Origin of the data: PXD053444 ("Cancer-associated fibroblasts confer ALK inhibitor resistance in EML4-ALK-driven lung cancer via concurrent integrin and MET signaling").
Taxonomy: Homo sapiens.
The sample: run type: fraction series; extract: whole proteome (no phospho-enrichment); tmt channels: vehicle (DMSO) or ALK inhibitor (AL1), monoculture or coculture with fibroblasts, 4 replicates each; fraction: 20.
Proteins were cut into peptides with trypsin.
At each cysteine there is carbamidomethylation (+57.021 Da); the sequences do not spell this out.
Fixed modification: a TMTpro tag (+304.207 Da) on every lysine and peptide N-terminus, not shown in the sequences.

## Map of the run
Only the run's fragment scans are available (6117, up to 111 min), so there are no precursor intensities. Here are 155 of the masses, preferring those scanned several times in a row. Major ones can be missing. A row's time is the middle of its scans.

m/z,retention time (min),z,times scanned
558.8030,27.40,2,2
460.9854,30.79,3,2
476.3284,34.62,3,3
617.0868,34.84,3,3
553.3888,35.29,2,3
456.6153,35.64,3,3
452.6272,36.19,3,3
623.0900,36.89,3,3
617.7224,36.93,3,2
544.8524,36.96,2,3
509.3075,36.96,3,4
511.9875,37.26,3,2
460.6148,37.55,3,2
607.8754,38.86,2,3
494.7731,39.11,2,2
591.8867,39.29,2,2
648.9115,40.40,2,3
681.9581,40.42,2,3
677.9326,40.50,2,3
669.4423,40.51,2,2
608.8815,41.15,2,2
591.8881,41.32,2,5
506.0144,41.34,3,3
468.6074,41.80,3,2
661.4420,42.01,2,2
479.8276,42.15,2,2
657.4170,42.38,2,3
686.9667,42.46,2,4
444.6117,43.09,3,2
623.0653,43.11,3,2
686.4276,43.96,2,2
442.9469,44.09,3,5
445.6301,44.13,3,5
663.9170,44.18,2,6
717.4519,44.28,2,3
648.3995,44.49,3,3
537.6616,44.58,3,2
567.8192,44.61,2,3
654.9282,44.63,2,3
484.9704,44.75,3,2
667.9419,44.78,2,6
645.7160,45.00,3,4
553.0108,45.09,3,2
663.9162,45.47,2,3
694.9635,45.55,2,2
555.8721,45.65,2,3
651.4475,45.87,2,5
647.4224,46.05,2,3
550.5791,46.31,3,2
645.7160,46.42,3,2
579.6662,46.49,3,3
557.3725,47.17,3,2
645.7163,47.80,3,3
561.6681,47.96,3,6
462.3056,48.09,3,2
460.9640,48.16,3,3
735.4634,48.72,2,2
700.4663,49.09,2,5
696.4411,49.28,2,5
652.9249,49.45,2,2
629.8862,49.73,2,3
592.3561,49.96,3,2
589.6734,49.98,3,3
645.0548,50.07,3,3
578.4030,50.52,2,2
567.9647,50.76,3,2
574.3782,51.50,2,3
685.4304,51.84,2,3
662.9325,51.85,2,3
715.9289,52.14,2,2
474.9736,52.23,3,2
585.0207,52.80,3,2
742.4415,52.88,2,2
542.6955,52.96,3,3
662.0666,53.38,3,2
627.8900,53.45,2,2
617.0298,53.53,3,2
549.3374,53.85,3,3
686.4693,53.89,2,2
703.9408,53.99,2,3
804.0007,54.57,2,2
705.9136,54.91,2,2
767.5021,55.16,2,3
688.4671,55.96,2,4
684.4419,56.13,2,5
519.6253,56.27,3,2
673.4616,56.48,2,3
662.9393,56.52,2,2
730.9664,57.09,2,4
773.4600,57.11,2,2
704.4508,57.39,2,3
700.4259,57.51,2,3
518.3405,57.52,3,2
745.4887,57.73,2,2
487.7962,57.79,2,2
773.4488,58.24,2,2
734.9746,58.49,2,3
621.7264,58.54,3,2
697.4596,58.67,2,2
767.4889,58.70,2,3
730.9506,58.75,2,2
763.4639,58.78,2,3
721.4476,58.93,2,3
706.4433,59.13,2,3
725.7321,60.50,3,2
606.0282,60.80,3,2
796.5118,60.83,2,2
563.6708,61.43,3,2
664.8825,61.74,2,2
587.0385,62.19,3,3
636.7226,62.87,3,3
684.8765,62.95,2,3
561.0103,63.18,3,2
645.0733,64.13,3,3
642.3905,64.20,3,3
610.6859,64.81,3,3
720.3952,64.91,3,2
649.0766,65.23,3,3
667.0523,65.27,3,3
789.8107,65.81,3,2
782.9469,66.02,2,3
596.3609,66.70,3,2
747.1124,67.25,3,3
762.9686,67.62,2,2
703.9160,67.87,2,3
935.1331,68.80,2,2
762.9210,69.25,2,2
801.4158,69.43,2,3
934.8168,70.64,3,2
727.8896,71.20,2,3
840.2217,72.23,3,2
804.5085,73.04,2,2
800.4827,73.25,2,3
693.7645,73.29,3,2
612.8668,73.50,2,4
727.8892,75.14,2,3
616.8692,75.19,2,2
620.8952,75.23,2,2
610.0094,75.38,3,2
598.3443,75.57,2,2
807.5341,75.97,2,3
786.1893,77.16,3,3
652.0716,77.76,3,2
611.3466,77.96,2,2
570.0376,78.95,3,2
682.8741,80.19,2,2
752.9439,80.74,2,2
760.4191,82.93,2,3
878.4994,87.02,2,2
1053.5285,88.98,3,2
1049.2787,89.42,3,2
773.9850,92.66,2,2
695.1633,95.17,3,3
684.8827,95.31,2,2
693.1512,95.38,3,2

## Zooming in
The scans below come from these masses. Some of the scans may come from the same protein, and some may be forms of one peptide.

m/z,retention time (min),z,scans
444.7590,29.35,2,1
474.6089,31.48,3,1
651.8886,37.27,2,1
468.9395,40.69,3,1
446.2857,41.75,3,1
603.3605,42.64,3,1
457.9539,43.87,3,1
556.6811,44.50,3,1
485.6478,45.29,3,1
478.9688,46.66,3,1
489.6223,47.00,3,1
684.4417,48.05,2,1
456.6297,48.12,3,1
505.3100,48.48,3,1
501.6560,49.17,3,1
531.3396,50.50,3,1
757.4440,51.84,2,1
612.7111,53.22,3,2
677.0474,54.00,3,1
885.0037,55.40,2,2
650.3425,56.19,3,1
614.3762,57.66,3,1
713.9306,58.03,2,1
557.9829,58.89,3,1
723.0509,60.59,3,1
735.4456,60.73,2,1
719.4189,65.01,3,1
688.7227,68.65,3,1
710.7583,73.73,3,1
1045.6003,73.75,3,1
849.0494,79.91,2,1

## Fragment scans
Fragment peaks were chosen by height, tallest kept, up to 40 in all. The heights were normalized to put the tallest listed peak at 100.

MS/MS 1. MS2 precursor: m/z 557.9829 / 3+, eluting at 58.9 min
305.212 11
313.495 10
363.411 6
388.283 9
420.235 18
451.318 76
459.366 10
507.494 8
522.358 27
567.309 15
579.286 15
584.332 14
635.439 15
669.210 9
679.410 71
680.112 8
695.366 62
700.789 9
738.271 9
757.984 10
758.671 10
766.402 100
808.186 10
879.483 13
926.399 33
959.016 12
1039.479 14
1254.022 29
Peak identities: y1 +K at 451.318 | y3 +PM at 679.410 | b1 +D at 420.235 | b2 +F at 567.309 | b3 +Q at 695.366 | b4 +A at 766.402 | b5 +L at 879.483 | cleaved tag at 305.212
Peptide: DFQALNPMK
How sure: 0.99

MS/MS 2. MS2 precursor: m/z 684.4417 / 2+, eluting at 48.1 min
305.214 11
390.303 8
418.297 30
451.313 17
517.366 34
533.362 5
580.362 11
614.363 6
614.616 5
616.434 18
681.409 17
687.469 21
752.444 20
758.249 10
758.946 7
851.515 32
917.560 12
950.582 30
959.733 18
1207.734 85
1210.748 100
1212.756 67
Peak identities: y2 +EK at 580.362 | y3 +T at 681.409 | y4 +A at 752.444 | y5 +V at 851.515 | y6 +V at 950.582 | b1 +L at 418.297 | b2 +V at 517.366 | b3 +V at 616.434 | b4 +A at 687.469 | b6 +TE at 917.560 | a1 at 390.303 | cleaved tag at 305.214
Peptide: LVVATEK
How sure: 0.99

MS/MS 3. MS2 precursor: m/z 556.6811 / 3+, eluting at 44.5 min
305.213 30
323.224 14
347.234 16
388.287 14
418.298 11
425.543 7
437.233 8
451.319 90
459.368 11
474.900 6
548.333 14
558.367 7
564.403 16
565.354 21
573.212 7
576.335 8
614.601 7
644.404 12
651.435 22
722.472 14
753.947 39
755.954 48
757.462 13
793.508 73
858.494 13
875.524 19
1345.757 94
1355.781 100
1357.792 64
Peak identities: y1 +K at 451.319 | y2 +L at 564.403 | y3 +S at 651.435 | y4 +A at 722.472 | y5 +A at 793.508 | b1 +I at 418.298 | b5 at 875.524 | b3-NH3 at 644.404 | b5-NH3 at 858.494 | cleaved tag at 305.213
Peptide: ISRVDAASLK
How sure: 0.99

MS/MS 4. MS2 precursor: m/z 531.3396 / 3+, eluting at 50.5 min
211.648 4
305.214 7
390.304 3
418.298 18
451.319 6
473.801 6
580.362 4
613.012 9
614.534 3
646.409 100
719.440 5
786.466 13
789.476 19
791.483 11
Peak identities: y1 +K at 451.319 | y2 +E at 580.362 | y5²⁺ +PIR at 473.801 | b1 +L at 418.298 | b3 +LD at 646.409 | y3-NH3 at 719.440 | a1 at 390.304 | cleaved tag at 305.214
Peptide: LLDPIREK
How sure: 0.80
Close rivals: something unlisted [0.20]

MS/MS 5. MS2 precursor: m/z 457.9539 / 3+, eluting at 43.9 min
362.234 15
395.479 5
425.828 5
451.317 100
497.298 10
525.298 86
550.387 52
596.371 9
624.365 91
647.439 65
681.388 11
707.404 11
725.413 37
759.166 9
Peak identities: y1 +K at 451.317 | y2 +V at 550.387 | y3 +P at 647.439 | b1 +G at 362.234 | b2 +Y at 525.298 | b3 +V at 624.365 | b4 +T at 725.413 | b4-H2O at 707.404 | a2 at 497.298 | a3 at 596.371
Peptide: GYVTPVK
How sure: 0.99

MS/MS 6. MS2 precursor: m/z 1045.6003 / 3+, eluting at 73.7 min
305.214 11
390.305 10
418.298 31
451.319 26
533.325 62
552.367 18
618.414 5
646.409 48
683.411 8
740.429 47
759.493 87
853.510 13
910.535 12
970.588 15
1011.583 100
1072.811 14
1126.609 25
Peak identities: y1 +K at 451.319 | y2 +T at 552.367 | y3 +M at 683.411 | y4 +G at 740.429 | y5 +I at 853.510 | y6 +G at 910.535 | y7 +T at 1011.583 | y8 +D at 1126.609 | b1 +I at 418.298 | b2 +D at 533.325 | b3 +I at 646.409 | b4 +I at 759.493 | b6 +PN at 970.588 | a1 at 390.305 | a3 at 618.414 | cleaved tag at 305.214
Peptide: IDIIPNPQERTLTLVDTGIGMTK via the M+1 peak
How sure: 0.99

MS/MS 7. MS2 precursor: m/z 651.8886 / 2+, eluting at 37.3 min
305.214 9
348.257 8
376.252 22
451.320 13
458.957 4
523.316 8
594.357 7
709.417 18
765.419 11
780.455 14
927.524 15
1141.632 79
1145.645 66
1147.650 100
Peak identities: y1 +K at 451.320 | y4 +GNS at 709.417 | y5 +A at 780.455 | y6 +F at 927.524 | b1 +A at 376.252 | b2 +F at 523.316 | b3 +A at 594.357 | b5 +GN at 765.419 | a1 at 348.257 | cleaved tag at 305.214
Peptide: AFAGNSK
How sure: 0.99

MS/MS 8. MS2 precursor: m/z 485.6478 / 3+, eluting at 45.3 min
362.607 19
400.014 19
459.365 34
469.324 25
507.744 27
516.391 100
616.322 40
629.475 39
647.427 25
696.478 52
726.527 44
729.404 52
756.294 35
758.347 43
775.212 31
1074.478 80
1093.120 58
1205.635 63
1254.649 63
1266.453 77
Peak identities: no ion series assigned
Peptide: unassigned

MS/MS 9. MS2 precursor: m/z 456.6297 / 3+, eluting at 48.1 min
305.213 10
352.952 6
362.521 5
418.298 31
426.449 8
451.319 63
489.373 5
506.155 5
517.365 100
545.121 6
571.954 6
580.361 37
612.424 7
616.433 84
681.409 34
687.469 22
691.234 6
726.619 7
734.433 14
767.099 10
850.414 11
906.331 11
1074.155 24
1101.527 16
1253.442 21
The same neutral mass as scan 2, in a different charge state and at about the same time. Recurring here: scan 2's b1, b2, b3, b4, y2 and y3.
Peak identities: y1 +K at 451.319 | y2 +E at 580.361 | y3 +T at 681.409 | b1 +L at 418.298 | b2 +V at 517.365 | b3 +V at 616.433 | b4 +A at 687.469 | y4-H2O at 734.433 | a2 at 489.373 | cleaved tag at 305.213
Peptide: LVVATEK
How sure: 0.99

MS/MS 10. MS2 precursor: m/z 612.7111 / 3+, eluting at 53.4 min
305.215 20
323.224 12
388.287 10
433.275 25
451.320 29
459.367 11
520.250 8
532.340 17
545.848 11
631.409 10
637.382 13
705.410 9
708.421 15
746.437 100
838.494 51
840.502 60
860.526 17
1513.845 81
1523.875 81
Peak identities: y1 +K at 451.320 | y3 +GE at 637.382 | y4 +A at 708.421 | y7²⁺ +LIR at 545.848 | b1 +Q at 433.275 | b2 +V at 532.340 | b3 +V at 631.409 | b4 +D at 746.437 | cleaved tag at 305.215
Peptide: QVVDLIRAGEK
How sure: 0.99

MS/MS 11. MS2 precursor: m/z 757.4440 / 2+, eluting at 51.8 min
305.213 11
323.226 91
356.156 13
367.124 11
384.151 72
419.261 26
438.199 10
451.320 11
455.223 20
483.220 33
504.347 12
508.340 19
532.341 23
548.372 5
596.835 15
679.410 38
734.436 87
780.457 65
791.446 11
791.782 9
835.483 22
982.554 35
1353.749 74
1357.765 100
Peak identities: y1 +K at 451.320 | y2 +G at 508.340 | y4 +PE at 734.436 | y5 +T at 835.483 | y6 +F at 982.554 | b1 +N at 419.261 | b2 +I at 532.341 | b3 +F at 679.410 | b4 +T at 780.457 | a2 at 504.347 | cleaved tag at 305.213
Peptide: NIFTPEGK
How sure: 0.99

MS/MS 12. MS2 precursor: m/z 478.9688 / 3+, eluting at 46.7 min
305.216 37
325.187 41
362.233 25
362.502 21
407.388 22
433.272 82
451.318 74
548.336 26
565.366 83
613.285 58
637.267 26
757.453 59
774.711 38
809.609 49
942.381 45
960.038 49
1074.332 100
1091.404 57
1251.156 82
Peak identities: y1 +K at 451.318 | y2 +N at 565.366 | b1 +G at 362.233 | b2 +A at 433.272 | b5 +PLN at 757.453 | y2-NH3 at 548.336 | int(PLN) at 325.187 | cleaved tag at 305.216
Peptide: GAPLNINK
How sure: 0.95

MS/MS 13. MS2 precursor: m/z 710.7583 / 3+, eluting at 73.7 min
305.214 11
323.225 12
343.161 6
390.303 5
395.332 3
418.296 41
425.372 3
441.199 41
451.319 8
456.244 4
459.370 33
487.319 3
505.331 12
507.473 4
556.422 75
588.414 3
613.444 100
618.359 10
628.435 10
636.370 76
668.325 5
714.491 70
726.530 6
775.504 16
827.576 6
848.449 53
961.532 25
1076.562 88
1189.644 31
Peak identities: no ion series assigned
Peptide: no reliable match

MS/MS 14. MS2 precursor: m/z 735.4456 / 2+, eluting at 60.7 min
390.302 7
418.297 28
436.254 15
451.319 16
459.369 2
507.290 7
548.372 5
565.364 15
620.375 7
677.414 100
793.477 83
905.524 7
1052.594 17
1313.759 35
Peak identities: y1 +K at 451.319 | y3 +PE at 677.414 | y5 +LD at 905.524 | y6 +F at 1052.594 | b1 +I at 418.297 | b2 +F at 565.364 | b4 +LD at 793.477 | a1 at 390.302
Peptide: IFLDPEK
How sure: 0.95

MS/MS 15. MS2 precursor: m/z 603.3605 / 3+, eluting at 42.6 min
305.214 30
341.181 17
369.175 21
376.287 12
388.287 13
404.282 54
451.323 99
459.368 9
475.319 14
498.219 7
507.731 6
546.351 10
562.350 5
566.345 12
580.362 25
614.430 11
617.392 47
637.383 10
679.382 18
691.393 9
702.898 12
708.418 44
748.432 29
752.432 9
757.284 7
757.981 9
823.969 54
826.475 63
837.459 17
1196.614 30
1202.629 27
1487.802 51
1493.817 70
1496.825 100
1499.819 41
Peak identities: y1 +K at 451.323 | y2 +D at 566.345 | y3 +A at 637.383 | y4 +A at 708.418 | y11²⁺ at 702.898 | b1 +V at 404.282 | b2 +A at 475.319 | b3 +A at 546.351 | b4 +A at 617.392 | b5 +M at 748.432 | b11²⁺ at 679.382 | y4-NH3 at 691.393 | a1 at 376.287 | cleaved tag at 305.214
Peptide: VAAAMPVRAADK
How sure: 0.99

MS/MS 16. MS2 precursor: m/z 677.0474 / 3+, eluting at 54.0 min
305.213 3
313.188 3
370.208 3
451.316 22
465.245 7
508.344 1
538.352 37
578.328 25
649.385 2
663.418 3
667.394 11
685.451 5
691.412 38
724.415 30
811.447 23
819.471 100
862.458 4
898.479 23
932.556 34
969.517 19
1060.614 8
Peak identities: y1 +K at 451.316 | y2 +S at 538.352 | y3 +E at 667.394 | y4 +G at 724.415 | y5 +S at 811.447 | y6 +S at 898.479 | y7 +A at 969.517 | b1 +C at 465.245 | b2 +L at 578.328 | b3 +L at 691.412 | b4 +Q at 819.471 | b5 +I at 932.556 | b6 +Q at 1060.614 | y3-H2O at 649.385 | a3 at 663.418 | int(IQA) at 313.188 | int(QIQ) at 370.208 | cleaved tag at 305.213
Peptide: CLLQIQASSGESK
How sure: 0.99

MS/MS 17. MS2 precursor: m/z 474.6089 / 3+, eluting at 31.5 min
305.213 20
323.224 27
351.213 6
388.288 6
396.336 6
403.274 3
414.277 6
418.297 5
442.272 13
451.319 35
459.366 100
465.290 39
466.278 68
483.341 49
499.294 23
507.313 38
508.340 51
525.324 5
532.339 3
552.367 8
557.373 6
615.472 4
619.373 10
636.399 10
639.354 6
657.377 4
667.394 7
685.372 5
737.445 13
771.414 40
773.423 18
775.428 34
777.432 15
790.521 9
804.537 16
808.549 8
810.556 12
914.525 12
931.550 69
Peak identities: y1 +K at 451.319 | y2 +G at 508.340 | y3 +Q at 636.399 | y4 +T at 737.445 | b1 +H at 442.272 | b2 +G at 499.294 | b3 +W at 685.372 | y3-NH3 at 619.373 | a1 at 414.277 | a3 at 657.377 | cleaved tag at 305.213
Peptide: HGWTQGK
How sure: 0.99

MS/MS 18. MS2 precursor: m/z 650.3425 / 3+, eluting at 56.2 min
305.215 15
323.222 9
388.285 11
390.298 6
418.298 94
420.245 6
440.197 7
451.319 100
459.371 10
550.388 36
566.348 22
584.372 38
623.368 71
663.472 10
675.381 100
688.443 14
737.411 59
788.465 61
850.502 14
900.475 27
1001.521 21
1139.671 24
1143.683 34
Peak identities: y1 +K at 451.319 | y2 +D at 566.348 | y3 +G at 623.368 | y4 +N at 737.411 | y5 +Y at 900.475 | y6 +T at 1001.521 | b1 +L at 418.298 | b3 +PC at 675.381 | b4 +I at 788.465 | cleaved tag at 305.215
Peptide: LPCICTYNGDK
How sure: 0.99

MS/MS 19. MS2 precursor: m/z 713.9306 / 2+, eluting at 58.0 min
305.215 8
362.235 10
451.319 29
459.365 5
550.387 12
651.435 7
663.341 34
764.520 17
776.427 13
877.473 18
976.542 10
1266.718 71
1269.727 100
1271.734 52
Peak identities: y1 +K at 451.319 | y2 +V at 550.387 | y3 +T at 651.435 | y4 +L at 764.520 | b1 +G at 362.235 | b3 +WD at 663.341 | b4 +L at 776.427 | b5 +T at 877.473 | b6 +V at 976.542 | cleaved tag at 305.215
Peptide: GWDLTVK
How sure: 0.99

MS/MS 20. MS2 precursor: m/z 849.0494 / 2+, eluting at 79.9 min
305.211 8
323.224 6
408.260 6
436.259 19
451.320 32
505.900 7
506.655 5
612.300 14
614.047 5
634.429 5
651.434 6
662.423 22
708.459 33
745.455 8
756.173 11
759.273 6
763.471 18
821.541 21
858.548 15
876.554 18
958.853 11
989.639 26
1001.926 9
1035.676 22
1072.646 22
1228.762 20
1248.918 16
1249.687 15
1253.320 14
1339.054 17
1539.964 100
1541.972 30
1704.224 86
Peak identities: y1 +K at 451.320 | y3 +TV at 651.434 | y4 +G at 708.459 | y5 +L at 821.541 | y7 +TI at 1035.676 | b1 +M at 436.259 | b3 +LI at 662.423 | b4 +T at 763.471 | b5 +I at 876.554 | b6 +L at 989.639 | b4-H2O at 745.455 | b5-H2O at 858.548 | b9-H2O at 1228.762 | a1 at 408.260 | a3 at 634.429
Peptide: MLITILGTVK
How sure: 0.99

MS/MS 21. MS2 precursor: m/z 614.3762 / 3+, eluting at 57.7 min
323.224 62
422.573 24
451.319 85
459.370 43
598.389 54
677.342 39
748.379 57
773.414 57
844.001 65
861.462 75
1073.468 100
Peak identities: y1 +K at 451.319 | y2 +F at 598.389 | b3 +ENE at 677.342 | b4 +A at 748.379 | b5 +L at 861.462
Peptide: ENEALLLRFK
How sure: 0.99

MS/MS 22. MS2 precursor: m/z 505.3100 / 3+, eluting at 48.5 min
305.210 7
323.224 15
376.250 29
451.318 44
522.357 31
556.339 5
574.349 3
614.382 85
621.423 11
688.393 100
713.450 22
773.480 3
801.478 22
Peak identities: y1 +K at 451.318 | y2 +Y at 614.382 | y3 +V at 713.450 | b1 +A at 376.250 | b3 +PT at 574.349 | b4 +N at 688.393 | b5 +I at 801.478 | b3-H2O at 556.339 | a5 at 773.480
Peptide: APTNIVYK
How sure: 0.90

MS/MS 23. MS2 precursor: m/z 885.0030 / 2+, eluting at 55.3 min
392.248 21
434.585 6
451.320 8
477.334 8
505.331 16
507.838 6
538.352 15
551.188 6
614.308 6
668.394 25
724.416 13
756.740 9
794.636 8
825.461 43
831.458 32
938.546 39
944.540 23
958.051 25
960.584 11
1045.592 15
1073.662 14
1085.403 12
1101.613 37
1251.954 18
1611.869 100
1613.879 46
Peak identities: y1 +K at 451.320 | y2 +S at 538.352 | y4 +GE at 724.416 | y5 +T at 825.461 | y6 +I at 938.546 | y7 +Y at 1101.613 | b1 +S at 392.248 | b2 +I at 505.331 | b3 +Y at 668.394 | b4 +Y at 831.458 | b5 +I at 944.540 | b6 +T at 1045.592 | a2 at 477.334
Peptide: SIYYITGESK
How sure: 0.99

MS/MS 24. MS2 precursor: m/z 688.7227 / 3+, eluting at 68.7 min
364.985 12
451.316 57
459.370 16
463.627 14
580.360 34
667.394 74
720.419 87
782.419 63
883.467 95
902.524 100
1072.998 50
Peak identities: y1 +K at 451.316 | y2 +E at 580.360 | y3 +S at 667.394 | y4 +D at 782.419 | y5 +T at 883.467 | b4 at 720.419 | b6-H2O at 902.524
Peptide: SLTNLSFLTDSEK via the M+1 peak
How sure: 0.99

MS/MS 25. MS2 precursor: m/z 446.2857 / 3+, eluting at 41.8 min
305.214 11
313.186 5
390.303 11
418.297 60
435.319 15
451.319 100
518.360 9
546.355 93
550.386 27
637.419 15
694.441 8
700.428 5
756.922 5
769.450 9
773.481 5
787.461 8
Peak identities: y1 +K at 451.319 | y2 +V at 550.386 | y3 +S at 637.419 | y4 +G at 694.441 | b1 +L at 418.297 | b2 +Q at 546.355 | b4 +PG at 700.428 | b5 +S at 787.461 | y5-H2O at 773.481 | b5-H2O at 769.450 | a1 at 390.303 | a2 at 518.360 | cleaved tag at 305.214
Peptide: LQPGSVK
How sure: 0.99

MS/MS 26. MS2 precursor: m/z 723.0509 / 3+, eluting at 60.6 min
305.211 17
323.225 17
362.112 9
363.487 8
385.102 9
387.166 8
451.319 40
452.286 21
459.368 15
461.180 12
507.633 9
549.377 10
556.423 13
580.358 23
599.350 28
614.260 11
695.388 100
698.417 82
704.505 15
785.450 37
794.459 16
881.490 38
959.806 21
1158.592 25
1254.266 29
Peak identities: y1 +K at 451.319 | y2 +E at 580.358 | y3 +D at 695.388 | y4 +V at 794.459 | y5 +S at 881.490 | b1 +F at 452.286 | b2 +F at 599.350 | b3 +V at 698.417 | b4 +S at 785.450 | b7 +CNV at 1158.592 | int(SCN) at 362.112 | int(VSCN) at 461.180
Peptide: FFVSCNVQSVDEK
How sure: 0.99

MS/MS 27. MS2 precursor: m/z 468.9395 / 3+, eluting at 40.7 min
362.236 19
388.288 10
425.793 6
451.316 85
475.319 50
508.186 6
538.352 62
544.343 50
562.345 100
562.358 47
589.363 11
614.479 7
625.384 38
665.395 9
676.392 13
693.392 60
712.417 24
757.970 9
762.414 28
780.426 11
Peak identities: y1 +K at 451.316 | y2 +S at 538.352 | y3 +S at 625.384 | y4 +S at 712.417 | b1 +G at 362.236 | b2 +I at 475.319 | b3 +S at 562.358 | b4 +M at 693.392 | b5 +S at 780.426 | b3-H2O at 544.343 | b5-H2O at 762.414 | a4 at 665.395
Peptide: GISMSSSK
How sure: 0.99

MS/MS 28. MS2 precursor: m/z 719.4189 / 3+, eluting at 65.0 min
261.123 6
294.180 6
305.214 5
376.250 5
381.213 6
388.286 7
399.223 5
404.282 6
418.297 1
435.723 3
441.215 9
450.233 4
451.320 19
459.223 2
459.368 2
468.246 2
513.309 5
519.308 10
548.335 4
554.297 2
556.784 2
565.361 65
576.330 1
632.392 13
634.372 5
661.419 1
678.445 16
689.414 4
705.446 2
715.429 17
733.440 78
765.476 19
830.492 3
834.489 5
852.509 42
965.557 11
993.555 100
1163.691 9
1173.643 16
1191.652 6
Peak identities: y1 +K at 451.320 | y2 +N at 565.361 | y3 +I at 678.445 | y4 +S at 765.476 | y5 +S at 852.509 | y8 +PTI at 1163.691 | b1 +V at 404.282 | b2 +D at 519.308 | b3 +L at 632.392 | b4 +T at 733.440 | b5 +P at 830.492 | b6 +Y at 993.555 | b8 +PT at 1191.652 | y2-NH3 at 548.335 | y3-NH3 at 661.419 | b4-H2O at 715.429 | b8-H2O at 1173.643 | a4 at 705.446 | a6 at 965.557 | int(PY) at 261.123 | int(PTIS) at 399.223 | int(TPYP) at 459.223 | cleaved tag at 305.214
Peptide: VDLTPYPTISSINK
How sure: 0.99

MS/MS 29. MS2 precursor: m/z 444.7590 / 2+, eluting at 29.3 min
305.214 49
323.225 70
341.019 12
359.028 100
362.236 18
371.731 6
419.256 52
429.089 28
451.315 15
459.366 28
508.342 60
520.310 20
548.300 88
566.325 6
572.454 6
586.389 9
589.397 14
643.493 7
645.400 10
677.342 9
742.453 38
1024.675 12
Peak identities: no ion series assigned
Peptide: unknown

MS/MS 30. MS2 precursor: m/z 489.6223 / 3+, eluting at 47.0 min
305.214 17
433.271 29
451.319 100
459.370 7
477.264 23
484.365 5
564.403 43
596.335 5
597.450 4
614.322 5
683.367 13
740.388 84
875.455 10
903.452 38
Peak identities: y1 +K at 451.319 | y2 +L at 564.403 | b1 +Q at 433.271 | b2 +Y at 596.335 | b3 +S at 683.367 | b4 +G at 740.388 | b5 +Y at 903.452 | a5 at 875.455 | cleaved tag at 305.214
Peptide: QYSGYLK
How sure: 0.99

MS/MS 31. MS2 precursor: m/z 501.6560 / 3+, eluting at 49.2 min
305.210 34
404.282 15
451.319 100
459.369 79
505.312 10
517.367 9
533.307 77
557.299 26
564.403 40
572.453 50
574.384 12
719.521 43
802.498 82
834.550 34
Peak identities: y1 +K at 451.319 | y2 +I at 564.403 | b1 +V at 404.282 | b2 +I at 517.367 | b3 +G at 574.384 | b5 +ID at 802.498
Peptide: VIGIDHIK
How sure: 0.95

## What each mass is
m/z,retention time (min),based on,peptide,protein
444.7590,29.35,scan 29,unlabelled,-
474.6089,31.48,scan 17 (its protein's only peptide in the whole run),HGWTQGK,GPATCH4 (rests on one peptide)
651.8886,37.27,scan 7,AFAGNSK,EXOSC10
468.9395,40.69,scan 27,GISMSSSK,TLN1
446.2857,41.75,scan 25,LQPGSVK,CNN3 (or a close relative)
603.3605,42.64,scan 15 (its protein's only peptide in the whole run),VAAAMPVRAADK,SNW1 (rests on one peptide)
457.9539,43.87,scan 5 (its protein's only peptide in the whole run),GYVTPVK,CTSK (or a close relative) (rests on one peptide)
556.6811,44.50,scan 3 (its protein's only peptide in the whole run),ISRVDAASLK,DCN (rests on one peptide)
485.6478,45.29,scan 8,unlabelled,-
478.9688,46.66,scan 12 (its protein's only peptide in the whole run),GAPLNINK,TBC1D5 (rests on one peptide)
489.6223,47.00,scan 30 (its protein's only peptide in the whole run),QYSGYLK,CTSA (rests on one peptide)
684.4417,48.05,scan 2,LVVATEK,EMC1
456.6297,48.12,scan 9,LVVATEK,EMC1
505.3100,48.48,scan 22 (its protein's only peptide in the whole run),APTNIVYK,RPA2 (rests on one peptide)
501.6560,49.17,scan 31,VIGIDHIK,PCMT1
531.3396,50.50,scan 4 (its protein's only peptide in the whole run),LLDPIREK (uncertain),"YARS1, if the peptide is right (rests on one peptide)"
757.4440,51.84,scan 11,NIFTPEGK,SLC25A20
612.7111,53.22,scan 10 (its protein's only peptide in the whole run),QVVDLIRAGEK,SNX27 (rests on one peptide)
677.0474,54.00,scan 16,CLLQIQASSGESK,SLC25A20
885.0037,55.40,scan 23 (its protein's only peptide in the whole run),SIYYITGESK,HSP90AB1 (or a close relative) (rests on one peptide)
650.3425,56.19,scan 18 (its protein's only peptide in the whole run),LPCICTYNGDK,STRN3 (rests on one peptide)
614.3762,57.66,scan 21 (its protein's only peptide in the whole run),ENEALLLRFK,FERMT2 (rests on one peptide)
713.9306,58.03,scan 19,GWDLTVK,ISG15
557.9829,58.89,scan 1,DFQALNPMK,GSTZ1
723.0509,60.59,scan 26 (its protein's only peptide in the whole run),FFVSCNVQSVDEK,THEM4 (rests on one peptide)
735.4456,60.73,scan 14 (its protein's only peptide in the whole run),IFLDPEK,PLOD1 (rests on one peptide)
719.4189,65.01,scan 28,VDLTPYPTISSINK,GSTZ1
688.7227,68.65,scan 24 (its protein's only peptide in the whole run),SLTNLSFLTDSEK via the M+1 peak,NAV1 (rests on one peptide)
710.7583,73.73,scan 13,unlabelled,-
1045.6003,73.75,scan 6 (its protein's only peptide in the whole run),IDIIPNPQERTLTLVDTGIGMTK via the M+1 peak,HSP90AB1 (rests on one peptide)
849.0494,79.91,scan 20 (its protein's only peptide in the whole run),MLITILGTVK,LGALS3 (rests on one peptide)

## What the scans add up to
- Scans 1 and 28: 2 peptides of Maleylacetoacetate isomerase (GSTZ1, O43708). These scans cover residues 49-57 and 178-191 of its 216 residues.
- Scans 6 and 23: 2 peptides of Heat shock protein HSP 90-beta (HSP90AB1, P08238). These scans cover residues 73-95 and 482-491 of its 724 residues. 1 of the peptides could also come from a close relative.
- Scans 11 and 16: 2 peptides of Mitochondrial carnitine/acylcarnitine carrier protein (SLC25A20, O43772). These scans cover residues 136-148 and 195-202 of its 301 residues.